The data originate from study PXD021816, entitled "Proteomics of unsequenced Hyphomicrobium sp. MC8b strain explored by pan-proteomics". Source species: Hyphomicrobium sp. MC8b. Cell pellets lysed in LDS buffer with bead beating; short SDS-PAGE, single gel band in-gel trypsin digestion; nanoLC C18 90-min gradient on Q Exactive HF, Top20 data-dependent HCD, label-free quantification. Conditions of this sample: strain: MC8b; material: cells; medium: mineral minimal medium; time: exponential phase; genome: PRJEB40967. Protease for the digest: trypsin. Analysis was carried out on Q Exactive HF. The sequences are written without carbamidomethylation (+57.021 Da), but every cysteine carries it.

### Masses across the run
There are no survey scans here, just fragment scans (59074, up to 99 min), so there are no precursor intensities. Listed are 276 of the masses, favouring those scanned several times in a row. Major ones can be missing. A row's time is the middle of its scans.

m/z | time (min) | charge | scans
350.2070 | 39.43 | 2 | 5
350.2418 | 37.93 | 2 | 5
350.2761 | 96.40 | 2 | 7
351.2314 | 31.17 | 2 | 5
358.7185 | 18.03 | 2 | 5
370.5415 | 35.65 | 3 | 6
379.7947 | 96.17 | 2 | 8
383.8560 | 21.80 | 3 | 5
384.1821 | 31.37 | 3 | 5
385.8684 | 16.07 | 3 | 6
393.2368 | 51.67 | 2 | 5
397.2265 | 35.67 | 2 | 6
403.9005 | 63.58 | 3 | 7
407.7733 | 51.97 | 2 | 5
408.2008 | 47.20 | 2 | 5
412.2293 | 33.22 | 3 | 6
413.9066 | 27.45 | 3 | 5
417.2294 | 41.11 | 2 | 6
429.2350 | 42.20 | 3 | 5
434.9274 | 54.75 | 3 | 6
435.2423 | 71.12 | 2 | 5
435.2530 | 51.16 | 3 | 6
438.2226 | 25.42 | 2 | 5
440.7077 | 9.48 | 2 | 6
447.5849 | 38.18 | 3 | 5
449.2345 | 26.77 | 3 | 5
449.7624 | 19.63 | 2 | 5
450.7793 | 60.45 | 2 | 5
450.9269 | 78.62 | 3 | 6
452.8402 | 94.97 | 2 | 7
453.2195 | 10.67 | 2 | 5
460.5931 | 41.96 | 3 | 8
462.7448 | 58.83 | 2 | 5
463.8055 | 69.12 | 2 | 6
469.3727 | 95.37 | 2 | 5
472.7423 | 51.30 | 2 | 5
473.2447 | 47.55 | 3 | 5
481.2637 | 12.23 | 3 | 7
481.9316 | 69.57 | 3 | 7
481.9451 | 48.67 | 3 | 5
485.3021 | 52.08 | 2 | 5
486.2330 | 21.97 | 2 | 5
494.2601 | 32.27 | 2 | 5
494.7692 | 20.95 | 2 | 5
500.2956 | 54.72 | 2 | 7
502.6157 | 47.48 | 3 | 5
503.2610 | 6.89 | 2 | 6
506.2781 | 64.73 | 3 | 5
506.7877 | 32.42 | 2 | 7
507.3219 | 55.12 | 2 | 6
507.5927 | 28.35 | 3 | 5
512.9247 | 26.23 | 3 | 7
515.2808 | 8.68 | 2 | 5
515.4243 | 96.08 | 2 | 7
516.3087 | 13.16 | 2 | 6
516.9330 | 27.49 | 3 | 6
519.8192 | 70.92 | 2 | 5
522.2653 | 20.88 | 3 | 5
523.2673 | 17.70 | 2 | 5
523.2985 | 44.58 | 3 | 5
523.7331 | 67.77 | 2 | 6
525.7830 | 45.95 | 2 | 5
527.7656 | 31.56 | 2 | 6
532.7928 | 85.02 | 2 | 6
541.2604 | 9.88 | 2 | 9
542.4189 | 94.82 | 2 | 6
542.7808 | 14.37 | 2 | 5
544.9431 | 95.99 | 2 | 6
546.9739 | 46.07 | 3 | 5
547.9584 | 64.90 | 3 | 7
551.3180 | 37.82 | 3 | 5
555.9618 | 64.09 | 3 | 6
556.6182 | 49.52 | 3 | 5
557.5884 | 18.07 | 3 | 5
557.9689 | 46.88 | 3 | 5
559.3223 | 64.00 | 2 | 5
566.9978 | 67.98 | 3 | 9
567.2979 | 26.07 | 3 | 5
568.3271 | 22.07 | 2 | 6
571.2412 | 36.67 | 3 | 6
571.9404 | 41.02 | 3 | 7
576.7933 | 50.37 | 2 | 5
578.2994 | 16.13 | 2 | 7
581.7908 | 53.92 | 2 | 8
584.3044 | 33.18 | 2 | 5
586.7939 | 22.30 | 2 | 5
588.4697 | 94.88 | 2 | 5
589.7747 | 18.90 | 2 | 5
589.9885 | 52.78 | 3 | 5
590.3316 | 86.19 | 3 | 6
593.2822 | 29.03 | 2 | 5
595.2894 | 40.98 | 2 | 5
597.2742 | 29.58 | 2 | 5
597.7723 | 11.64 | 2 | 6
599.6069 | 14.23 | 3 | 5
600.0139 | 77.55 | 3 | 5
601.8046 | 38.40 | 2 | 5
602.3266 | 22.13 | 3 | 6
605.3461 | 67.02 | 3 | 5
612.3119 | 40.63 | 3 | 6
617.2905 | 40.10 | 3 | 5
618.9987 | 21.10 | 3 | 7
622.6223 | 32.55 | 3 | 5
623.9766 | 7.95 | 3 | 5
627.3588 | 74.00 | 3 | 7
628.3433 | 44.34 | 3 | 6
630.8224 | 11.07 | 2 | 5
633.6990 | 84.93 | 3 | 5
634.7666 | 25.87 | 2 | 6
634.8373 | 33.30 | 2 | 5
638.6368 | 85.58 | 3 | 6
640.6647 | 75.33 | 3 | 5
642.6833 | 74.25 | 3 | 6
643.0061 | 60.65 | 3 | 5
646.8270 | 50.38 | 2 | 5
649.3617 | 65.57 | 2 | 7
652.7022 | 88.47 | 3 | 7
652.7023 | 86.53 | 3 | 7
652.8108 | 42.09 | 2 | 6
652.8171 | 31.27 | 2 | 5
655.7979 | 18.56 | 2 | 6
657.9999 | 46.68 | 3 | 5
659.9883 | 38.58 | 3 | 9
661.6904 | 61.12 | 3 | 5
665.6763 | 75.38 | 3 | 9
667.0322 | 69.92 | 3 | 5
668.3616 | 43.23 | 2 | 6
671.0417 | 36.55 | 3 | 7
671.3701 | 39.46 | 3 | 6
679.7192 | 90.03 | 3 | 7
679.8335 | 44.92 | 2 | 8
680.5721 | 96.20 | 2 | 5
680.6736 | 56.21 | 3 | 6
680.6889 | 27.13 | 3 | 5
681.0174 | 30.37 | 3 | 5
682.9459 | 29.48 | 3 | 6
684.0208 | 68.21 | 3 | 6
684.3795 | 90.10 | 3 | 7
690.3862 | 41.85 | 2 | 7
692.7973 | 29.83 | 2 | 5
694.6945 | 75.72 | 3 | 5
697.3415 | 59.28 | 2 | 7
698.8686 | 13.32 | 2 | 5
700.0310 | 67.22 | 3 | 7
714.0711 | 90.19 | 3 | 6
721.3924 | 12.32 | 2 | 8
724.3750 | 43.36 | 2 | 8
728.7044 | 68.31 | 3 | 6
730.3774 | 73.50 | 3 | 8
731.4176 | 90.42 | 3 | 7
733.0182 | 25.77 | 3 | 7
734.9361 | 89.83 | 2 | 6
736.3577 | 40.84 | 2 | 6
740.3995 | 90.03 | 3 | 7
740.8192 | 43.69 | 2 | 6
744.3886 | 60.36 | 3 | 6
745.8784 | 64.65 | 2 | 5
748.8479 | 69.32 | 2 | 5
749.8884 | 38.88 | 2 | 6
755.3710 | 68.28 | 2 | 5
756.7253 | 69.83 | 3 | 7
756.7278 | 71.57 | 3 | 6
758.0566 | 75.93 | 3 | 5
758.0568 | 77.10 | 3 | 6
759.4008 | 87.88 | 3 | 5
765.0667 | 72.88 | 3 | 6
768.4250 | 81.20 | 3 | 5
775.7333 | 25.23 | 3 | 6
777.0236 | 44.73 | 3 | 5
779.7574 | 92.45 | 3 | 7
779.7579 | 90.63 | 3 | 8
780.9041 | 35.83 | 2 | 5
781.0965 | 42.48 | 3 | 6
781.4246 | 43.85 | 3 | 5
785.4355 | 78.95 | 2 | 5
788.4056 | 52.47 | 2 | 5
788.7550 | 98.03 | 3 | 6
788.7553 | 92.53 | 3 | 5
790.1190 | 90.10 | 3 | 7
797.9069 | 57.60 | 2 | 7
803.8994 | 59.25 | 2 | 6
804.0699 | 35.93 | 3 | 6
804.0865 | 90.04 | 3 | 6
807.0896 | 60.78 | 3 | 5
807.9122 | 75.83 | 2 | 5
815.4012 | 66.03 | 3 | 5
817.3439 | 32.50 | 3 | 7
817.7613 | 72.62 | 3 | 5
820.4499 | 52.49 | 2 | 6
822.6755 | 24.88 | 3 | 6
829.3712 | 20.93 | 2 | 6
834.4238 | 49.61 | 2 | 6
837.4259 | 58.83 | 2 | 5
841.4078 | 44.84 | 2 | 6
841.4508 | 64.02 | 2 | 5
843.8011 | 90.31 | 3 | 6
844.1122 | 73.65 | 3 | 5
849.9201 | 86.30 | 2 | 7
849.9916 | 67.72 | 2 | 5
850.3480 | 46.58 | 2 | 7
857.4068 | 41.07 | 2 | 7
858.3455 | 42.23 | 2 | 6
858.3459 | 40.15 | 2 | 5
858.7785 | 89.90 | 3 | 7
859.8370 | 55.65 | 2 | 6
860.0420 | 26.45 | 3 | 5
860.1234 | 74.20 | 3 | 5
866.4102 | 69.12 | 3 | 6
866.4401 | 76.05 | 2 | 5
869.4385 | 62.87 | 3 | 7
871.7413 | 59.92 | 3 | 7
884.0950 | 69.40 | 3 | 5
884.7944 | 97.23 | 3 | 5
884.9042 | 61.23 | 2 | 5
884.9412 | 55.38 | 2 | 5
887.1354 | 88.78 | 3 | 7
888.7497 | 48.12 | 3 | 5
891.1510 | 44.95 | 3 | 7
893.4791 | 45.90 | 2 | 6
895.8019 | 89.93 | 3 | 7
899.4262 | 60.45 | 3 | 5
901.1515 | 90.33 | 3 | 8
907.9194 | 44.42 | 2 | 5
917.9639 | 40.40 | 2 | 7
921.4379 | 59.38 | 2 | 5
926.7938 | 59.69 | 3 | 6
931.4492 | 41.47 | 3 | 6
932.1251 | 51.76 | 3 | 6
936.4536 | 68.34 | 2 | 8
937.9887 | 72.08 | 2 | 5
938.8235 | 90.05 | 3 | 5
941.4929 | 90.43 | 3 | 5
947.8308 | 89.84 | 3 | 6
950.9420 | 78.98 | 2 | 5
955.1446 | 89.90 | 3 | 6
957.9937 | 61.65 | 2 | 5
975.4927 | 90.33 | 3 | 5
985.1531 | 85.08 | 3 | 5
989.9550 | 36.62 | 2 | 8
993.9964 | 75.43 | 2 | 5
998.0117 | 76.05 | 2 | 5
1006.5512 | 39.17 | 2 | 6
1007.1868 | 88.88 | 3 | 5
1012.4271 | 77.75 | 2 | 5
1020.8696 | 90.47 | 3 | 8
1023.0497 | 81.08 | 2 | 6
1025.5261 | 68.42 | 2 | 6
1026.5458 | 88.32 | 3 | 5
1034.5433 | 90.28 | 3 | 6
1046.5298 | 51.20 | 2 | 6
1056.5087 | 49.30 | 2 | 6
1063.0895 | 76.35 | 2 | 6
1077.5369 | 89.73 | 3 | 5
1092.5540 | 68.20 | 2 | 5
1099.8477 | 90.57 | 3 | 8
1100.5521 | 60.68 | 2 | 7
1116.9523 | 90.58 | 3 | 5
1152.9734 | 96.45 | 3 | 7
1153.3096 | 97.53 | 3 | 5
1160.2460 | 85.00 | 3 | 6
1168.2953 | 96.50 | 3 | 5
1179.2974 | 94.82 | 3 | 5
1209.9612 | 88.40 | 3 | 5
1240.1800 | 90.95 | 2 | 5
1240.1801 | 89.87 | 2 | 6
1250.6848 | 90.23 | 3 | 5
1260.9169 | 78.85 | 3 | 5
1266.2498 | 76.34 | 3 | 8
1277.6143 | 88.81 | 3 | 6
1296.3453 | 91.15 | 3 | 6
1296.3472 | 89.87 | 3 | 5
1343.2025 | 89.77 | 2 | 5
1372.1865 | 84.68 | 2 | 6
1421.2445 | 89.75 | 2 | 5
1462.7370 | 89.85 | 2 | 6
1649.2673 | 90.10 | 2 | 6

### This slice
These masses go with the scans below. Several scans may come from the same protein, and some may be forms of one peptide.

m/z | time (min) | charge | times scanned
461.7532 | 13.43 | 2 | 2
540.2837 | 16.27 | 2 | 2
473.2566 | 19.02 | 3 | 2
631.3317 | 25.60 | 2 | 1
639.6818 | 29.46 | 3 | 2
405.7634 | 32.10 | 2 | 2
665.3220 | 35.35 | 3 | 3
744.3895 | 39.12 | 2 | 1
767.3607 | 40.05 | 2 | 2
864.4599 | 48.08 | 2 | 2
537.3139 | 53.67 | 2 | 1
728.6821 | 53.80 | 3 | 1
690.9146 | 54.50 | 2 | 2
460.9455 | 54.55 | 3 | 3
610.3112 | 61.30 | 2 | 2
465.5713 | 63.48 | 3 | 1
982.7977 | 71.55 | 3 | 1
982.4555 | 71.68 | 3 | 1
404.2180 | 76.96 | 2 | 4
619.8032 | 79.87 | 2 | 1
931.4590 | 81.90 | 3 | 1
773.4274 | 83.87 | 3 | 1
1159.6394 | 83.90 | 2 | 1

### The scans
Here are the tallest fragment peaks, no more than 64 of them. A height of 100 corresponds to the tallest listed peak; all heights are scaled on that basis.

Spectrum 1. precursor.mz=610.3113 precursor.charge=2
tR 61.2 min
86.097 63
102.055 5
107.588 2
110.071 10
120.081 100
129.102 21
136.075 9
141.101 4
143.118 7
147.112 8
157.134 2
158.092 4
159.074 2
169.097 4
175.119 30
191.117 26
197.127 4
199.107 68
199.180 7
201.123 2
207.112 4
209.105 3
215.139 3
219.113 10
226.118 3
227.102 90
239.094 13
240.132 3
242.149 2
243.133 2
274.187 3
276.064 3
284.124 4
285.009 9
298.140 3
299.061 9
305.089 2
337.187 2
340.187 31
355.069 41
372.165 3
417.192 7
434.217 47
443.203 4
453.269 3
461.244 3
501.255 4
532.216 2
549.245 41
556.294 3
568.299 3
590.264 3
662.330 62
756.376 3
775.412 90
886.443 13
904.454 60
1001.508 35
Ions assigned: 175.12 (y1+), 274.19 (y2+), 434.22 (y3+), 549.25 (y4+), 662.33 (y5+), 775.41 (y6+), 904.45 (y7+), 1001.51 (y8+), 501.26 (y8++), 219.11 (b2+), 158.09 (y1-NH3+), 417.19 (y3-NH3+), 532.22 (y4-NH3+), 886.44 (y7-H2O+), 191.12 (a2+), 141.10 (internal-AP-CO), 169.10 (internal-AP), 199.11 (internal-PE-CO), 215.14 (internal-EL-CO), 227.10 (internal-PE), 243.13 (internal-EL), 276.06 (internal-DC), 298.14 (internal-APE), 340.19 (internal-PEL), 453.27 (internal-PELI), 568.30 (internal-PELID), 86.10 (imm. L/I), 102.06 (imm. E), 120.08 (imm. F)
Best candidate: FAPELIDCVR
Match probability: 99%
Alternatives: none in contention
Source protein: N-carbamoyl-L-amino-acid hydrolase (SAMN04488557_2305, A0A1I7NIA1, Hyphomicrobium facile)

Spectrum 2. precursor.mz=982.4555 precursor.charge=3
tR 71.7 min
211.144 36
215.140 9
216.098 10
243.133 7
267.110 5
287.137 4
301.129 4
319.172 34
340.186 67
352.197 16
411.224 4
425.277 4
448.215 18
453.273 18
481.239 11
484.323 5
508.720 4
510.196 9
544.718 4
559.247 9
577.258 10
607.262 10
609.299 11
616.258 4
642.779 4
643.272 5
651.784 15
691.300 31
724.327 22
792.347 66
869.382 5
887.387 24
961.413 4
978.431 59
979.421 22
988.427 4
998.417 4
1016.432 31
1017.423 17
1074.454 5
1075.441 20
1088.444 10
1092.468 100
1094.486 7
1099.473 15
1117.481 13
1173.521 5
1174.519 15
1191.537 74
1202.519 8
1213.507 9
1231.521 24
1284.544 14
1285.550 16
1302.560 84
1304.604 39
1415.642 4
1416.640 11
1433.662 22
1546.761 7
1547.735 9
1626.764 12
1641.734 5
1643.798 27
Ions assigned: 319.17 (y3+), 448.22 (y4+), 577.26 (y5+), 691.30 (y6+), 792.35 (y7+), 978.43 (y8+), 1092.47 (y9+), 1191.54 (y10+), 1433.66 (y12+), 1546.76 (y13+), 1643.80 (y14+), 215.14 (b2+), 352.20 (b3+), 481.24 (b4+), 609.30 (b5+), 724.33 (b6+), 887.39 (b7+), 1016.43 (b8+), 508.72 (b8++), 1117.48 (b9+), 559.25 (b9++), 1231.52 (b10+), 616.26 (b10++), 1302.56 (b11+), 651.78 (b11++), 1641.73 (b14+), 216.10 (y4-NH3++), 1074.45 (y9-H2O+), 1075.44 (y9-NH3+), 1173.52 (y10-H2O+), 1174.52 (y10-NH3+), 1415.64 (y12-H2O+), 1416.64 (y12-NH3+), 1626.76 (y14-NH3+), 869.38 (b7-H2O+), 998.42 (b8-H2O+), 1099.47 (b9-H2O+), 1213.51 (b10-H2O+), 607.26 (b10-H2O++), 1284.54 (b11-H2O+), 642.78 (b11-H2O++), 643.27 (b11-NH3++), 211.14 (internal-PI), 243.13 (internal-IE), 267.11 (internal-HE), 287.14 (internal-TNA), 301.13 (internal-NW), 340.19 (internal-PIE), 411.22 (internal-APIE), 453.27 (internal-PIEI), 510.20 (internal-HEQD), 1285.55 (b11-H2O+ M+1)
Best candidate: TLHEQDYETNAPIEIVNWTNEEGSR
Match probability: 99%
Alternatives: none in contention
Source protein: N-carbamoyl-L-amino-acid hydrolase (SAMN04488557_2305, A0A1I7NIA1, Hyphomicrobium facile)

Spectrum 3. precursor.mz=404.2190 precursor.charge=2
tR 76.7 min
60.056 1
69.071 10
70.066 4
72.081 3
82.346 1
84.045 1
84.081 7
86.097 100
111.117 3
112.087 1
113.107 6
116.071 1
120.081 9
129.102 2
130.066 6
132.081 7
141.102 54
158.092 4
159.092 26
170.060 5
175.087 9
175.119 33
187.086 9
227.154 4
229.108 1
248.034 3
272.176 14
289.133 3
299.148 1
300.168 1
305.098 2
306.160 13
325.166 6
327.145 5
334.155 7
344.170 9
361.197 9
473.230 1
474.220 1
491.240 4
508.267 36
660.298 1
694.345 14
Ions assigned: no assignments
Best candidate: no confident match

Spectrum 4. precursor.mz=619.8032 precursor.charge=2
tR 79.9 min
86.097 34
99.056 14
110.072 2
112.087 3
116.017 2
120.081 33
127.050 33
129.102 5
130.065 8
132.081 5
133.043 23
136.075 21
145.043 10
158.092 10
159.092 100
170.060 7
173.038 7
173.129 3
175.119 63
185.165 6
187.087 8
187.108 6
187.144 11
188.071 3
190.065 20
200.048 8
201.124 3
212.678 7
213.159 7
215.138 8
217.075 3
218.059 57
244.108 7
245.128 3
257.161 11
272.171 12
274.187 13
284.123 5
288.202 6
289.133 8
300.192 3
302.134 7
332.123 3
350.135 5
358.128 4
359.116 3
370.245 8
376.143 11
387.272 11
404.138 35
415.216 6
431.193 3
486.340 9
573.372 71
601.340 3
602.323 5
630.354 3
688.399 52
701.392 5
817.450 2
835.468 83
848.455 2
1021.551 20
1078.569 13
Ions assigned: 175.12 (y1+), 274.19 (y2+), 387.27 (y3+), 486.34 (y4+), 573.37 (y5+), 688.40 (y6+), 835.47 (y7+), 1021.55 (y8+), 1078.57 (y9+), 218.06 (b2+), 404.14 (b3+), 158.09 (y1-NH3+), 257.16 (y2-NH3+), 370.25 (y3-NH3+), 817.45 (y7-H2O+), 200.05 (b2-H2O+), 133.04 (a1+), 190.07 (a2+), 376.14 (a3+), 185.17 (internal-VL-CO), 187.11 (internal-SV), 213.16 (internal-VL), 244.11 (internal-GW), 284.12 (internal-DSV-H2O), 300.19 (internal-SVL), 302.13 (internal-DSV), 332.12 (internal-FDS-H2O), 350.14 (internal-FDS), 415.22 (internal-DSVL), 86.10 (imm. L/I), 112.09 (imm. R-NH3), 120.08 (imm. F), 159.09 (imm. W)
Best candidate: CGWFDSVLVR
Match probability: 99%
Alternatives: none in contention
Source protein: Adenylosuccinate synthetase (purA, A0A1I7MZU5, Hyphomicrobium facile)

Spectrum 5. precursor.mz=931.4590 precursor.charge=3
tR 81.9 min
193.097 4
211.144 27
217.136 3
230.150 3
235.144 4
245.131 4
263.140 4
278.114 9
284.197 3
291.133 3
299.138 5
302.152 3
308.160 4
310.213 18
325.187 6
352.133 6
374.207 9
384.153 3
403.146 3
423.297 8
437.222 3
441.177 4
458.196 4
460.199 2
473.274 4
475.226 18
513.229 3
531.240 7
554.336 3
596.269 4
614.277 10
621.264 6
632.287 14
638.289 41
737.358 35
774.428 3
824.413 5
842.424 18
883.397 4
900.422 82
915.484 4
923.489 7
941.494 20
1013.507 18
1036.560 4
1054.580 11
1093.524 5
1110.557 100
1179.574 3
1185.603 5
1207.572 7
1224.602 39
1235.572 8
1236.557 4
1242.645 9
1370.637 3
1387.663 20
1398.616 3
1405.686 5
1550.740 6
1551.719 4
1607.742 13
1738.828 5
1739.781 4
Ions assigned: 475.23 (y4+), 638.29 (y5+), 737.36 (y6+), 900.42 (y7+), 1013.51 (y8+), 1110.56 (y9+), 1224.60 (y10+), 1387.66 (y11+), 1550.74 (y12+), 1607.74 (y13+), 842.42 (b8+), 941.49 (b9+), 1054.58 (b10+), 1242.65 (b12+), 458.20 (y4-NH3+), 621.26 (y5-NH3+), 883.40 (y7-NH3+), 1093.52 (y9-NH3+), 1207.57 (y10-NH3+), 1370.64 (y11-NH3+), 824.41 (b8-H2O+), 923.49 (b9-H2O+), 1036.56 (b10-H2O+), 1179.57 (b21-NH3++), 211.14 (internal-PI), 217.14 (internal-LM-CO), 235.14 (internal-YV-CO), 245.13 (internal-LM), 263.14 (internal-YV), 278.11 (internal-YN), 302.15 (internal-LMG), 325.19 (internal-NPI), 352.13 (internal-MGY), 374.21 (internal-PIY), 384.15 (internal-GYY), 403.15 (internal-DDAT), 441.18 (internal-YYN), 473.27 (internal-PIYV)
Best candidate: AK[Methyl]DDATP[Oxidation]IVLMGYYNPIYVYGNER
Match probability: 40%
Alternatives: none in contention

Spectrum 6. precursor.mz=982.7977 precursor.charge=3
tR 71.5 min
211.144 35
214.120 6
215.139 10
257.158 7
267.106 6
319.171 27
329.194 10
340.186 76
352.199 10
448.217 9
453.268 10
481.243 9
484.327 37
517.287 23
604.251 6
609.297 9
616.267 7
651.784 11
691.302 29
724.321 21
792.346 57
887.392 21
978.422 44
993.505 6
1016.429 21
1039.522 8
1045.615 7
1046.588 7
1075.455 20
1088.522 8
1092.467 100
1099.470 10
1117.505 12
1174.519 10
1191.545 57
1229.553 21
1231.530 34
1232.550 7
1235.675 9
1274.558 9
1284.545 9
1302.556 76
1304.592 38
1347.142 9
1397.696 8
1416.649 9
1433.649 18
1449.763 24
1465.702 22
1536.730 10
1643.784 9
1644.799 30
Ions assigned: 319.17 (y3+), 448.22 (y4+), 691.30 (y6+), 792.35 (y7+), 978.42 (y8+), 1092.47 (y9+), 1191.55 (y10+), 1433.65 (y12+), 1643.78 (y14+), 215.14 (b2+), 352.20 (b3+), 481.24 (b4+), 609.30 (b5+), 724.32 (b6+), 887.39 (b7+), 1016.43 (b8+), 1231.53 (b10+), 616.27 (b10++), 1302.56 (b11+), 651.78 (b11++), 1075.46 (y9-NH3+), 1174.52 (y10-NH3+), 1416.65 (y12-NH3+), 1099.47 (b9-H2O+), 1284.55 (b11-H2O+), 1274.56 (a11+), 211.14 (internal-PI), 214.12 (internal-VN), 267.11 (internal-HE), 340.19 (internal-PIE), 453.27 (internal-PIEI), 1644.80 (y14+ M+1)
Best candidate: TLHEQDYETNAPIEIVNWTNEEGSR at M+1
Match probability: 90%
Alternatives: none in contention
Source protein: N-carbamoyl-L-amino-acid hydrolase (SAMN04488557_2305, A0A1I7NIA1, Hyphomicrobium facile)

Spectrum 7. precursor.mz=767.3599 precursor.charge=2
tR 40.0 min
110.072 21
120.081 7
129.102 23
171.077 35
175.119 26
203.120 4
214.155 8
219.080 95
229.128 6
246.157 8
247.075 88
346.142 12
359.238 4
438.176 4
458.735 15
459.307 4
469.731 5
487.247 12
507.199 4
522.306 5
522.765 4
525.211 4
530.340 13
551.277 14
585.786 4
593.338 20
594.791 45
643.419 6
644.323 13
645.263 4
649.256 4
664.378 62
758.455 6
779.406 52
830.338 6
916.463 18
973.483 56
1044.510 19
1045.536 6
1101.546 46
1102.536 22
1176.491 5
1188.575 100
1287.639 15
Ions assigned: 175.12 (y1+), 246.16 (y2+), 359.24 (y3+), 522.31 (y4+), 593.34 (y5+), 664.38 (y6+), 779.41 (y7+), 916.46 (y8+), 458.74 (y8++), 973.48 (y9+), 487.25 (y9++), 1044.51 (y10+), 522.77 (y10++), 1101.55 (y11+), 551.28 (y11++), 1188.58 (y12+), 594.79 (y12++), 1287.64 (y13+), 644.32 (y13++), 247.08 (b2+), 346.14 (b3+), 229.13 (y2-NH3+), 585.79 (y12-H2O++), 219.08 (a2+), 110.07 (imm. H)
Best candidate: DMVSGAGHDAAYIAR
Match probability: 99%
Alternatives: none in contention
Source protein: N-carbamoyl-L-amino-acid hydrolase (SAMN04488557_2305, A0A1I7NIA1, Hyphomicrobium facile)

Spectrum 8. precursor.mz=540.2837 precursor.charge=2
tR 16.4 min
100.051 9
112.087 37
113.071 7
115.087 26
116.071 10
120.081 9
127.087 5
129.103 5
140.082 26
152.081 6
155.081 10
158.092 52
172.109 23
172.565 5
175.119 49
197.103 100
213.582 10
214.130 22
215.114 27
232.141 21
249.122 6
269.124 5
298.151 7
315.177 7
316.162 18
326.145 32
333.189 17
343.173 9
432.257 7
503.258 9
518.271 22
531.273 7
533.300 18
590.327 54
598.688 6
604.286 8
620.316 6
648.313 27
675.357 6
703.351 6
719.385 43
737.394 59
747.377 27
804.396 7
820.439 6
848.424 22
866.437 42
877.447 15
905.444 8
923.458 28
Ions assigned: 175.12 (y1+), 232.14 (y2+), 333.19 (y3+), 432.26 (y4+), 533.30 (y5+), 590.33 (y6+), 737.39 (y7+), 866.44 (y8+), 214.13 (b2+), 343.17 (b3+), 648.31 (b6+), 747.38 (b7+), 848.42 (b8+), 905.44 (b9+), 158.09 (y1-NH3+), 215.11 (y2-NH3+), 316.16 (y3-NH3+), 719.39 (y7-H2O+), 503.26 (y9-NH3++), 197.10 (b2-NH3+), 326.15 (b3-NH3+), 315.18 (a3+), 620.32 (a6+), 877.45 (a9+), 531.27 (precursor-H2O++), 112.09 (imm. R-NH3), 120.08 (imm. F)
Best candidate: GREFGTVTGR
Match probability: 99%
Alternatives: none in contention
Source protein: Adenylosuccinate synthetase (purA, A0A1I7MZU5, Hyphomicrobium facile)

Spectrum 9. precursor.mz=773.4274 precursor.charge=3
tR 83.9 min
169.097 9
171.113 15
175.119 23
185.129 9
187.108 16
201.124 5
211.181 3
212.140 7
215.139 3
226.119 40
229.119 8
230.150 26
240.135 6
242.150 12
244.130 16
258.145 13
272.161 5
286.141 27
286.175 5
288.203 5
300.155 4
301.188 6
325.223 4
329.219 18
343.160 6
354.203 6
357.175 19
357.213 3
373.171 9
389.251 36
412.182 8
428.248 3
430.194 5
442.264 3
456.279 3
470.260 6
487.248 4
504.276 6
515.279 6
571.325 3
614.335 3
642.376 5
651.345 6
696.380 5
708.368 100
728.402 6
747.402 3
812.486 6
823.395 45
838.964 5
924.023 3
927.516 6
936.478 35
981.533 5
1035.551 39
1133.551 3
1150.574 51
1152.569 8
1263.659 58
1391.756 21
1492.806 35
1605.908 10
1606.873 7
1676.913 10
Ions assigned: 175.12 (y1+), 288.20 (y2+), 389.25 (y3+), 504.28 (y4+), 651.35 (y5+), 708.37 (y6+), 823.40 (y7+), 936.48 (y8+), 1035.55 (y9+), 1150.57 (y10+), 1263.66 (y11+), 1391.76 (y12+), 696.38 (y12++), 1492.81 (y13+), 1676.91 (y15+), 838.96 (y15++), 924.02 (y17++), 981.53 (y18++), 187.11 (b2+), 244.13 (b3+), 357.21 (b4+), 927.52 (b10+), 487.25 (y4-NH3+), 1133.55 (y10-NH3+), 169.10 (b2-H2O+), 226.12 (b3-H2O+), 329.22 (a4+), 171.11 (internal-GI), 185.13 (internal-IA), 201.12 (internal-ID-CO), 212.14 (internal-TK-H2O), 215.14 (internal-LT), 229.12 (internal-ID), 230.15 (internal-TK), 240.14 (internal-SGI-H2O), 242.15 (internal-GIA), 258.15 (internal-SGI), 286.14 (internal-GID), 286.18 (internal-ALT), 343.16 (internal-GIDG), 357.18 (internal-DGIA), 373.17 (internal-SGID), 456.28 (internal-KLDV)
Best candidate: VSGIDGIALTKLDVLDGFDTIR
Match probability: 99%
Alternatives: none in contention
Source protein: a variant or close relative of Adenylosuccinate synthetase (purA, A0A1I7MZU5, Hyphomicrobium facile)

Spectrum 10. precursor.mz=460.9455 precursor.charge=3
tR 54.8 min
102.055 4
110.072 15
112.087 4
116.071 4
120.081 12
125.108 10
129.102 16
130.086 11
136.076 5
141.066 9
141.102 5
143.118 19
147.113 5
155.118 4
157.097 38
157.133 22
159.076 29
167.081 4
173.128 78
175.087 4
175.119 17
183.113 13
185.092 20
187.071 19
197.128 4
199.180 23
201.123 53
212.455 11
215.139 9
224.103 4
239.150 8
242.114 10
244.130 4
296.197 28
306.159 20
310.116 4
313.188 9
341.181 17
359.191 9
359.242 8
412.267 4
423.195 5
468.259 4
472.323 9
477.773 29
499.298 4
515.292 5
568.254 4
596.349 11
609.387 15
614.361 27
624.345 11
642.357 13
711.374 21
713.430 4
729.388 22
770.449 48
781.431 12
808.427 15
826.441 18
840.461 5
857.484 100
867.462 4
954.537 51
Ions assigned: 147.11 (y1+), 359.19 (y3+), 515.29 (y4+), 614.36 (y5+), 713.43 (y6+), 770.45 (y7+), 857.48 (y8+), 954.54 (y9+), 477.77 (y9++), 201.12 (b2+), 129.10 (y1-H2O+), 130.09 (y1-NH3+), 244.13 (y2-H2O+), 341.18 (y3-H2O+), 596.35 (y5-H2O+), 840.46 (y8-NH3+), 183.11 (b2-H2O+), 296.20 (b3-H2O+), 173.13 (a2+), 157.10 (internal-GV), 167.08 (internal-PS-H2O), 185.09 (internal-PS), 224.10 (internal-PSG-H2O), 242.11 (internal-PSG), 412.27 (internal-GVVR), 468.26 (internal-VRPD), 112.09 (imm. R-NH3)
Best candidate: LSLLPSGVVRPDK
Match probability: 99%
Alternatives: none in contention
Source protein: Adenylosuccinate synthetase (purA, A0A1I7MZU5, Hyphomicrobium facile)

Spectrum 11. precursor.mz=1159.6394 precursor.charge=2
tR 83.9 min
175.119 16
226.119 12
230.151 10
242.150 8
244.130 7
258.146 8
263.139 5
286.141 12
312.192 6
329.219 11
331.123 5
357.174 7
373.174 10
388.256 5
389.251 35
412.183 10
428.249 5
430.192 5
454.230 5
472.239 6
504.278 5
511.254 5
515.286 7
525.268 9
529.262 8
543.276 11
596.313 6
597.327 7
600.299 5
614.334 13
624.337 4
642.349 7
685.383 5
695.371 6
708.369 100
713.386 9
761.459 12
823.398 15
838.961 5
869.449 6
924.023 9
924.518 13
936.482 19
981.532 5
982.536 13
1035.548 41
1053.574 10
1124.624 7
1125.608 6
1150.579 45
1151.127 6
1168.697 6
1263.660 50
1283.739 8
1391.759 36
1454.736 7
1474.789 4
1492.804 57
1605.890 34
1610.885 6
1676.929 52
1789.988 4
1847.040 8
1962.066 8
Same neutral mass as scan 9, at another charge and at about the same time. Recurring here: that scan's y10+, y11+, y12+, y13+, y15+, y15++, y17++ and y18++.
Ions assigned: 175.12 (y1+), 389.25 (y3+), 504.28 (y4+), 708.37 (y6+), 823.40 (y7+), 936.48 (y8+), 1035.55 (y9+), 1150.58 (y10+), 1263.66 (y11+), 1391.76 (y12+), 1492.80 (y13+), 1605.89 (y14+), 1676.93 (y15+), 838.96 (y15++), 1789.99 (y16+), 1847.04 (y17+), 924.02 (y17++), 1962.07 (y18+), 981.53 (y18++), 244.13 (b3+), 472.24 (b5+), 529.26 (b6+), 642.35 (b7+), 713.39 (b8+), 1168.70 (b12+), 1283.74 (b13+), 1610.89 (b16+), 1474.79 (y13-H2O+), 226.12 (b3-H2O+), 454.23 (b5-H2O+), 511.25 (b6-H2O+), 624.34 (b7-H2O+), 695.37 (b8-H2O+), 1151.13 (precursor-NH3++), 230.15 (internal-TK), 242.15 (internal-GIA), 258.15 (internal-SGI), 286.14 (internal-GID), 373.17 (internal-SGID), 924.52 (y17++ M+1)
Best candidate: VSGIDGIALTKLDVLDGFDTIR
Match probability: 99%
Alternatives: none in contention
Source protein: a variant or close relative of Adenylosuccinate synthetase (purA, A0A1I7MZU5, Hyphomicrobium facile)

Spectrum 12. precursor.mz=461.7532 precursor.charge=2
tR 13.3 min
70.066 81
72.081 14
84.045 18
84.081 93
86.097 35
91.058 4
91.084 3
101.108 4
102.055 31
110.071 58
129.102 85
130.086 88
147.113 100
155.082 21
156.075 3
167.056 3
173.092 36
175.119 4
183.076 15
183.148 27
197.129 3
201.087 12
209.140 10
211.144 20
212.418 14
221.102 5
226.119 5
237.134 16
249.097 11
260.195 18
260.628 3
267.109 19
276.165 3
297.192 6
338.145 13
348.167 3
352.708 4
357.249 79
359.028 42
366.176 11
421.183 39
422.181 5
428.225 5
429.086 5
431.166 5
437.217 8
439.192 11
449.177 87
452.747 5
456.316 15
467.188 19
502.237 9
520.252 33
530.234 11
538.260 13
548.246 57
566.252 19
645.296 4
Ions assigned: 147.11 (y1+), 260.20 (y2+), 357.25 (y3+), 456.32 (y4+), 297.19 (y5++), 201.09 (b2+), 467.19 (b4+), 566.25 (b5+), 129.10 (y1-H2O+), 130.09 (y1-NH3+), 352.71 (y6-H2O++), 183.08 (b2-H2O+), 449.18 (b4-H2O+), 548.25 (b5-H2O+), 645.30 (b6-H2O+), 102.06 (a1+), 173.09 (a2+), 439.19 (a4+), 538.26 (a5+), 452.75 (precursor-H2O++), 183.15 (internal-PL-CO), 197.13 (internal-VP), 209.14 (internal-HV-CO), 211.14 (internal-PL), 237.13 (internal-HV), 249.10 (internal-EH-H2O), 267.11 (internal-EH), 338.15 (internal-AEH), 348.17 (internal-EHV-H2O), 366.18 (internal-EHV), 437.22 (internal-AEHV), 70.07 (imm. P), 72.08 (imm. V), 84.05 (imm. E-H2O), 84.08 (imm. K-NH3), 86.10 (imm. L/I), 101.11 (imm. K), 110.07 (imm. H)
Best candidate: EAEHVPLK
Match probability: 99%
Alternatives: none in contention
Source protein: Uncharacterized protein (HYPDE_35703, N0B954, Hyphomicrobium denitrificans)

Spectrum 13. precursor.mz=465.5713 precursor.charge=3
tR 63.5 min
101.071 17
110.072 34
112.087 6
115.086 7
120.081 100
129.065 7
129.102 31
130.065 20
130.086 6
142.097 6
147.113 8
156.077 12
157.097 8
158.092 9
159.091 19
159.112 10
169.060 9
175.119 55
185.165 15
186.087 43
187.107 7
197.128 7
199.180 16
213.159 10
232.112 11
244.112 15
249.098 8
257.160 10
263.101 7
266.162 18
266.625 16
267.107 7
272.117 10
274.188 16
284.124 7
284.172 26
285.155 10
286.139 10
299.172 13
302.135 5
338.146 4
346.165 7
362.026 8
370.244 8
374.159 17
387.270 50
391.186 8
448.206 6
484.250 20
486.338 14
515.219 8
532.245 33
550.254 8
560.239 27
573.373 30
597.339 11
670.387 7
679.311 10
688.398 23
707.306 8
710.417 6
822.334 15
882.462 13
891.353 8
Against scan 4, the neutral mass is about 156.10 Da heavier. Shared peaks include that scan's y1+, y2+, y3+, y4+, y5+ and y6+. Moved by the same mass: that scan's b2+ to 374.16 (b3+ here), b3+ to 560.24 (b4+ here).
Ions assigned: 175.12 (y1+), 274.19 (y2+), 387.27 (y3+), 486.34 (y4+), 573.37 (y5+), 688.40 (y6+), 374.16 (b3+), 560.24 (b4+), 707.31 (b5+), 822.33 (b6+), 158.09 (y1-NH3+), 257.16 (y2-NH3+), 370.24 (y3-NH3+), 670.39 (y6-H2O+), 891.35 (b7-H2O+), 346.17 (a3+), 532.25 (a4+), 679.31 (a5+), 159.11 (internal-SV-CO), 185.17 (internal-VL-CO), 187.11 (internal-SV), 213.16 (internal-VL), 263.10 (internal-FD), 284.12 (internal-DSV-H2O), 302.14 (internal-DSV), 112.09 (imm. R-NH3), 120.08 (imm. F), 159.09 (imm. W)
Best candidate: RCGWFDSVLVR
Match probability: 99%
Alternatives: none in contention
Source protein: Adenylosuccinate synthetase (purA, A0A1I7MZU5, Hyphomicrobium facile)

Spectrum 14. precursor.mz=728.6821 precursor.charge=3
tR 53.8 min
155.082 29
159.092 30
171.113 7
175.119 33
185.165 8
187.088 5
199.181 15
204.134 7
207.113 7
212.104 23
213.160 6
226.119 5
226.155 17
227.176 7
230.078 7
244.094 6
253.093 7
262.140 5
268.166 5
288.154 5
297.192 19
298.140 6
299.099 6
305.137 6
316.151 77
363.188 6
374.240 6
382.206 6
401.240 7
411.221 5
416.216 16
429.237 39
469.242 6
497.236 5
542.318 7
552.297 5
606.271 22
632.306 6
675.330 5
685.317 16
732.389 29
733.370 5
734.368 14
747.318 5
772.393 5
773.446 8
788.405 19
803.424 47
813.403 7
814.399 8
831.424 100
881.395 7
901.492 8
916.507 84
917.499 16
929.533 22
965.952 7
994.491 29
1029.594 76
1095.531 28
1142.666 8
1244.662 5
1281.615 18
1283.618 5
Ions assigned: 262.14 (y2+), 363.19 (y3+), 606.27 (y5+), 734.37 (y6+), 831.42 (y7+), 416.22 (y7++), 994.49 (y8+), 1095.53 (y9+), 1281.62 (y10+), 965.95 (y16++), 813.40 (y7-H2O+), 814.40 (y7-NH3+), 632.31 (y10-H2O++), 226.16 (a3+), 212.10 (internal-GPG), 268.17 (internal-PGL), 469.24 (internal-PKNT[Formyl]), 497.24 (internal-PGLND), 685.32 (internal-PKNT[Formyl]TD), 159.09 (imm. W)
Best candidate: VGPGLNDSYWTYPKNT[Formyl]TDK
Match probability: 80%
Alternatives: VGPGLNDSYWTYPKNTT[Formyl]DK - 5%

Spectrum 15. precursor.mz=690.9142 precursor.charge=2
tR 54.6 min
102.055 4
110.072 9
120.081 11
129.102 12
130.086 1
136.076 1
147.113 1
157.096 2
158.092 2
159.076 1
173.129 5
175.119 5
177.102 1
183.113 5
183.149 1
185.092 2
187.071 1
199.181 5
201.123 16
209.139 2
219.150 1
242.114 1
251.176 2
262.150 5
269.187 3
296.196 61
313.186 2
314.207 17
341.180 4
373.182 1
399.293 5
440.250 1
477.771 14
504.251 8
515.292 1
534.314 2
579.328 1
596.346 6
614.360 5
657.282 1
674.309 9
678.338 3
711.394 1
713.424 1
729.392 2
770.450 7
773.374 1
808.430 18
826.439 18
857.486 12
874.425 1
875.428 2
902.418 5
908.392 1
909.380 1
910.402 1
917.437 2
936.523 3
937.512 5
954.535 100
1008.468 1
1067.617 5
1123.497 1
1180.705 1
The same neutral mass as scan 10, in a different charge state and at about the same time. Recurring here: scan 10's y1+, y4+, y5+, y6+, y7+, y8+, y9+ and y9++.
Ions assigned: 147.11 (y1+), 515.29 (y4+), 614.36 (y5+), 713.42 (y6+), 770.45 (y7+), 857.49 (y8+), 954.54 (y9+), 477.77 (y9++), 1067.62 (y10+), 534.31 (y10++), 1180.71 (y11+), 201.12 (b2+), 314.21 (b3+), 129.10 (y1-H2O+), 130.09 (y1-NH3+), 341.18 (y3-H2O+), 596.35 (y5-H2O+), 936.52 (y9-H2O+), 937.51 (y9-NH3+), 183.11 (b2-H2O+), 296.20 (b3-H2O+), 173.13 (a2+), 157.10 (internal-GV), 185.09 (internal-PS), 242.11 (internal-PSG), 440.25 (internal-PSGVV)
Best candidate: LSLLPSGVVRPDK
Match probability: 99%
Alternatives: none in contention
Source protein: Adenylosuccinate synthetase (purA, A0A1I7MZU5, Hyphomicrobium facile)

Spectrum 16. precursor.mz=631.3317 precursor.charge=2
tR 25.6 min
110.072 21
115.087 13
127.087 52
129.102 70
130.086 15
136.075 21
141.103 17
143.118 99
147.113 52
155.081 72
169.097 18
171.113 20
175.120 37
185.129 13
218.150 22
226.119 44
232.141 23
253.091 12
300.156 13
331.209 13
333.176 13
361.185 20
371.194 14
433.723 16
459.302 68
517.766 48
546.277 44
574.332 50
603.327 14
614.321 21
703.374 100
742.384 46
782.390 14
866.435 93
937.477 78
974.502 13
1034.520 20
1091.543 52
Ions assigned: 175.12 (y1+), 232.14 (y2+), 331.21 (y3+), 459.30 (y4+), 574.33 (y5+), 703.37 (y6+), 866.44 (y7+), 433.72 (y7++), 937.48 (y8+), 1034.52 (y9+), 517.77 (y9++), 1091.54 (y10+), 546.28 (y10++), 171.11 (b2+), 143.12 (a2+), 127.09 (internal-GP-CO), 141.10 (internal-PA-CO), 155.08 (internal-GP), 169.10 (internal-PA), 226.12 (internal-GPA), 136.08 (imm. Y)
Best candidate: GIGPAYEDKVGR
Match probability: 99%
Alternatives: none in contention
Source protein: Adenylosuccinate synthetase (purA, A0A1I7MZU5, Hyphomicrobium facile)

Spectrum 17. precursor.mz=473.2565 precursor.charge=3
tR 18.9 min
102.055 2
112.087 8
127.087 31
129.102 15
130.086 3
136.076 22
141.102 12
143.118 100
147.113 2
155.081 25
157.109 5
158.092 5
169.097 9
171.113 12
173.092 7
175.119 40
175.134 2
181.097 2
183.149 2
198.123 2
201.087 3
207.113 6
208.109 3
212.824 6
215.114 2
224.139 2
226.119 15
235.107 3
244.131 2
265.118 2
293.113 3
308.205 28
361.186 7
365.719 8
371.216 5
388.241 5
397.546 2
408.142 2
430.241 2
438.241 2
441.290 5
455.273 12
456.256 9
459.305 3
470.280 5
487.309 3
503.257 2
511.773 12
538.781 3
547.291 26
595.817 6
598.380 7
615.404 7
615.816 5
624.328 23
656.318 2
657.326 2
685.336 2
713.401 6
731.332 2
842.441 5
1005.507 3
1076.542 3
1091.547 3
Compared with scan 16, the neutral mass is about 156.10 Da heavier. The peaks in common include scan 16's b2+ and y1+. Moved by the same mass, divided by the ion's charge: scan 16's y2+ to 388.24 (y3+ here), y3+ to 487.31 (y4+ here), y4+ to 615.40 (y5+ here), y7++ to 511.77 (y8++ here), y9++ to 595.82 (y10++ here).
Ions assigned: 175.12 (y1+), 388.24 (y3+), 487.31 (y4+), 615.40 (y5+), 308.21 (y5++), 365.72 (y6++), 430.24 (y7++), 511.77 (y8++), 547.29 (y9++), 595.82 (y10++), 397.55 (y10+++), 624.33 (y11++), 171.11 (b2+), 157.11 (y1-H2O+), 158.09 (y1-NH3+), 371.22 (y3-NH3+), 470.28 (y4-NH3+), 598.38 (y5-NH3+), 713.40 (y6-NH3+), 842.44 (y7-NH3+), 1005.51 (y8-NH3+), 503.26 (y8-NH3++), 1076.54 (y9-NH3+), 538.78 (y9-NH3++), 615.82 (y11-NH3++), 143.12 (a2+), 127.09 (internal-GP-CO), 141.10 (internal-PA-CO), 155.08 (internal-GP), 169.10 (internal-PA), 207.11 (internal-AY-CO), 226.12 (internal-GPA), 235.11 (internal-AY), 244.13 (internal-DK), 265.12 (internal-YE-CO), 293.11 (internal-YE), 408.14 (internal-YED), 441.29 (internal-KVGR), 102.06 (imm. E), 112.09 (imm. R-NH3), 136.08 (imm. Y)
Best candidate: GIGPAYEDKVGRR
Match probability: 99%
Alternatives: none in contention
Source protein: Adenylosuccinate synthetase (purA, A0A1I7MZU5, Hyphomicrobium facile)

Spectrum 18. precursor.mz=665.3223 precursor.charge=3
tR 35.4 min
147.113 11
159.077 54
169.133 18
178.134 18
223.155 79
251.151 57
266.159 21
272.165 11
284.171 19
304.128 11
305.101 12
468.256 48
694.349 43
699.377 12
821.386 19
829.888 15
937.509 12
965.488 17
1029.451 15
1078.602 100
Ions assigned: no assignments
Best candidate: unassigned

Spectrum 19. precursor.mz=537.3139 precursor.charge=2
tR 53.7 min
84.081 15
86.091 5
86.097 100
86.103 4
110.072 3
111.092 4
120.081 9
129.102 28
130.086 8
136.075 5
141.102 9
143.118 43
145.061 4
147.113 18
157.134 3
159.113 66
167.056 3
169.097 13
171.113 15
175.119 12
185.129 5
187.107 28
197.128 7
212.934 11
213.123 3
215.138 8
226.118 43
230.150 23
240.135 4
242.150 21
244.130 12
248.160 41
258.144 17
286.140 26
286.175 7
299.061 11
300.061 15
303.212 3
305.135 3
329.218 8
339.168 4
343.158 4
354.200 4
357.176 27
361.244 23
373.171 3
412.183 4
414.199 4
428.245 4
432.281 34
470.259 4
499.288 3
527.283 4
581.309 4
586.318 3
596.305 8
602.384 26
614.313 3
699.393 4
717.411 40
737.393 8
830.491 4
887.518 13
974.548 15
Compared with scan 9, this peptide measures about 1244.65 Da lighter. Shared peaks include scan 9's b2+ and b3+. Shifted by that mass: that scan's y12+ to 147.11 (y1+ here), y13+ to 248.16 (y2+ here).
Ions assigned: 147.11 (y1+), 248.16 (y2+), 361.24 (y3+), 432.28 (y4+), 602.38 (y6+), 717.41 (y7+), 830.49 (y8+), 887.52 (y9+), 974.55 (y10+), 187.11 (b2+), 244.13 (b3+), 129.10 (y1-H2O+), 130.09 (y1-NH3+), 230.15 (y2-H2O+), 169.10 (b2-H2O+), 226.12 (b3-H2O+), 159.11 (a2+), 143.12 (internal-GI-CO), 145.06 (internal-SG), 157.13 (internal-IA-CO), 171.11 (internal-GI), 185.13 (internal-IA), 197.13 (internal-LT-H2O), 215.14 (internal-LT), 240.14 (internal-SGI-H2O), 242.15 (internal-GIA), 258.14 (internal-SGI), 286.14 (internal-GID), 286.18 (internal-ALT), 343.16 (internal-GIDG), 357.18 (internal-DGIA), 373.17 (internal-SGID), 84.08 (imm. K-NH3), 86.10 (imm. L/I)
Best candidate: VSGIDGIALTK
Match probability: 99%
Alternatives: none in contention
Source protein: Adenylosuccinate synthetase (purA, A0A1I7MZU5, Hyphomicrobium facile)

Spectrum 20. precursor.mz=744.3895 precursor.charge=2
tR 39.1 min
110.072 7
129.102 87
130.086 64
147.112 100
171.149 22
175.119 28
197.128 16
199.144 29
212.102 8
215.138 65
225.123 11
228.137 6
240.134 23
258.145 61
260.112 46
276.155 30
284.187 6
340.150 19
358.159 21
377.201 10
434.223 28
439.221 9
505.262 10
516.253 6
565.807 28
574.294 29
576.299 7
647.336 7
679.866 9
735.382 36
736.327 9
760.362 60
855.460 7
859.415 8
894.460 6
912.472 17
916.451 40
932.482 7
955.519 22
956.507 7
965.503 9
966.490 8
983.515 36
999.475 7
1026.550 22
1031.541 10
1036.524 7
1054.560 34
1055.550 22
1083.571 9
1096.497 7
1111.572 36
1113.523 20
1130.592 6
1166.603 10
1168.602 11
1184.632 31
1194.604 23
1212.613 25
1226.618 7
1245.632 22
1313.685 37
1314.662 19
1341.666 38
Ions assigned: 147.11 (y1+), 276.16 (y2+), 377.20 (y3+), 434.22 (y4+), 505.26 (y5+), 576.30 (y6+), 647.34 (y7+), 932.48 (y9+), 1031.54 (y10+), 565.81 (y11++), 1245.63 (y12+), 679.87 (y13++), 358.16 (b3+), 912.47 (b8+), 983.52 (b9+), 1054.56 (b10+), 1111.57 (b11+), 1212.61 (b12+), 1341.67 (b13+), 129.10 (y1-H2O+), 130.09 (y1-NH3+), 258.15 (y2-H2O+), 225.12 (b2-H2O+), 340.15 (b3-H2O+), 439.22 (b4-H2O+), 894.46 (b8-H2O+), 965.50 (b9-H2O+), 966.49 (b9-NH3+), 1036.52 (b10-H2O+), 1194.60 (b12-H2O+), 215.14 (a2+), 955.52 (a9+), 1026.55 (a10+), 1083.57 (a11+), 1184.63 (a12+), 735.38 (precursor-H2O++), 171.15 (internal-VV-CO), 199.14 (internal-VV)
Best candidate: ELDVVREAAAGTEK
Match probability: 99%
Alternatives: none in contention
Source protein: Adenylosuccinate synthetase (purA, A0A1I7MZU5, Hyphomicrobium facile)

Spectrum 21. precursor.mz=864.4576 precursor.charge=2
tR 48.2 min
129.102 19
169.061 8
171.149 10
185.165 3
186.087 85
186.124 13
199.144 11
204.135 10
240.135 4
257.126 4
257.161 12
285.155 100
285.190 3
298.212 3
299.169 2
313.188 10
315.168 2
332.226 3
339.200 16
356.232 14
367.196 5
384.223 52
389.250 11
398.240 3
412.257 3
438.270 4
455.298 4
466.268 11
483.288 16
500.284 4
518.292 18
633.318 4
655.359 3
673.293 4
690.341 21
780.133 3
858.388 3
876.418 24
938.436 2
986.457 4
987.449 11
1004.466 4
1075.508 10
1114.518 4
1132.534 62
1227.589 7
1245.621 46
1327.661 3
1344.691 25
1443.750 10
Ions assigned: no assignments
Best candidate: no reliable match

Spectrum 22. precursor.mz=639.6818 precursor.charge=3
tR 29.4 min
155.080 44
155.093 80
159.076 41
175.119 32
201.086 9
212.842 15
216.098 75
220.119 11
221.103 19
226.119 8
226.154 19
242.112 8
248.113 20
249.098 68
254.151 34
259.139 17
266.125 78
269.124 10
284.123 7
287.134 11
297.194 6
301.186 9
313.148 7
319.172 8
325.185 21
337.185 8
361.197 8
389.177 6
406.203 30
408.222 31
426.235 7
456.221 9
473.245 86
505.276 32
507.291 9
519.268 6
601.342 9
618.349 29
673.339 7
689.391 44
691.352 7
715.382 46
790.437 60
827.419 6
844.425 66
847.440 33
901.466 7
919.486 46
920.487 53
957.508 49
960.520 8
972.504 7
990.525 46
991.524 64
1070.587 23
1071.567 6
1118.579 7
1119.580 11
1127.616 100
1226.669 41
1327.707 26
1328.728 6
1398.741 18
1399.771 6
Ions assigned: 175.12 (y1+), 473.25 (y4+), 601.34 (y5+), 715.38 (y6+), 844.43 (y7+), 957.51 (y8+), 1070.59 (y9+), 1127.62 (y10+), 1226.67 (y11+), 266.13 (b2+), 519.27 (b5+), 691.35 (b7+), 847.44 (b9+), 960.52 (b10+), 456.22 (y4-NH3+), 248.11 (b2-H2O+), 249.10 (b2-NH3+), 673.34 (b7-H2O+), 155.08 (internal-PG), 226.12 (internal-QP), 226.15 (internal-KP), 254.15 (internal-PGV), 325.19 (internal-PGVA), 426.24 (internal-PGVAT)
Best candidate: HQPGVATVGLIENKPNSR
Match probability: 99%
Alternatives: none in contention
Source protein: N-carbamoyl-L-amino-acid hydrolase (SAMN04488557_2305, A0A1I7NIA1, Hyphomicrobium facile)

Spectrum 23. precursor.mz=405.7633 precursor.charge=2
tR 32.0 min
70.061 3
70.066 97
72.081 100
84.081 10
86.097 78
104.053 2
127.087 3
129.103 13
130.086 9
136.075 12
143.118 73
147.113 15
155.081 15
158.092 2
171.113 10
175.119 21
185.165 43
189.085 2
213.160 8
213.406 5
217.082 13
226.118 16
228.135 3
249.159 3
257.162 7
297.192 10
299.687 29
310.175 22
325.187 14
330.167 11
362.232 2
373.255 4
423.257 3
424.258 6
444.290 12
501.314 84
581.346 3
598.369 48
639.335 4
Ions assigned: 175.12 (y1+), 373.26 (y3+), 444.29 (y4+), 501.31 (y5+), 598.37 (y6+), 299.69 (y6++), 213.16 (b2+), 158.09 (y1-NH3+), 257.16 (y2-NH3+), 581.35 (y6-NH3+), 185.17 (a2+), 127.09 (internal-PG-CO), 143.12 (internal-AV-CO), 155.08 (internal-PG), 171.11 (internal-AV), 226.12 (internal-PGA), 228.14 (internal-GAV), 325.19 (internal-PGAV), 424.26 (internal-PGAVV), 70.07 (imm. P), 72.08 (imm. V), 86.10 (imm. L/I)
Best candidate: VLPGAVVR
Match probability: 98%
Alternatives: none in contention

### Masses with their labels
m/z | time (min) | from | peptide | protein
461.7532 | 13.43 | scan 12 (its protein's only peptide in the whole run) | EAEHVPLK | Uncharacterized protein (N0B954) (rests on one peptide)
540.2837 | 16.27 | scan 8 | GREFGTVTGR | purA
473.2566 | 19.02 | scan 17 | GIGPAYEDKVGRR | purA
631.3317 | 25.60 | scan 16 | GIGPAYEDKVGR | purA
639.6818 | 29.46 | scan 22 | HQPGVATVGLIENKPNSR | N-carbamoyl-L-amino-acid hydrolase (A0A1I7NIA1)
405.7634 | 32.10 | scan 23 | VLPGAVVR | -
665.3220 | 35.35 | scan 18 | unknown | -
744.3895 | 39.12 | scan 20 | ELDVVREAAAGTEK | purA
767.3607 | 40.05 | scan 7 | DMVSGAGHDAAYIAR | N-carbamoyl-L-amino-acid hydrolase (A0A1I7NIA1)
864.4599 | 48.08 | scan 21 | unknown | -
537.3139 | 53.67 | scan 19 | VSGIDGIALTK | purA
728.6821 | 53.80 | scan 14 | VGPGLNDSYWTYPKNT[Formyl]TDK (site uncertain) | -
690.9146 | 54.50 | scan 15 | LSLLPSGVVRPDK | purA
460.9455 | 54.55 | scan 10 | LSLLPSGVVRPDK | purA
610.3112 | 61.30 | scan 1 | FAPELIDCVR | N-carbamoyl-L-amino-acid hydrolase (A0A1I7NIA1)
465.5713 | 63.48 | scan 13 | RCGWFDSVLVR | purA
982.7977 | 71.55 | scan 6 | TLHEQDYETNAPIEIVNWTNEEGSR at M+1 | N-carbamoyl-L-amino-acid hydrolase (A0A1I7NIA1)
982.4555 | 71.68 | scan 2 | TLHEQDYETNAPIEIVNWTNEEGSR | N-carbamoyl-L-amino-acid hydrolase (A0A1I7NIA1)
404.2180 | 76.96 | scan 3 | unknown | -
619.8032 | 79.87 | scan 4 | CGWFDSVLVR | purA
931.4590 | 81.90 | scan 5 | AK[Methyl]DDATP[Oxidation]IVLMGYYNPIYVYGNER (only a guess) | -
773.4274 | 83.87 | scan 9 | VSGIDGIALTKLDVLDGFDTIR | a variant or close relative of purA
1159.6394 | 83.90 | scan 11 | VSGIDGIALTKLDVLDGFDTIR | a variant or close relative of purA

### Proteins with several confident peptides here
- Scans 1, 2, 6, 7 and 22: 4 peptides of N-carbamoyl-L-amino-acid hydrolase (SAMN04488557_2305, A0A1I7NIA1, Hyphomicrobium facile). These scans cover residues 109-133, 257-274, 330-339 and 351-365 of its 417 residues.
- Scans 4, 8, 9, 10, 11, 13, 15, 16, 17, 19 and 20: 9 peptides of Adenylosuccinate synthetase (purA, A0A1I7MZU5, Hyphomicrobium facile) or of its close relatives.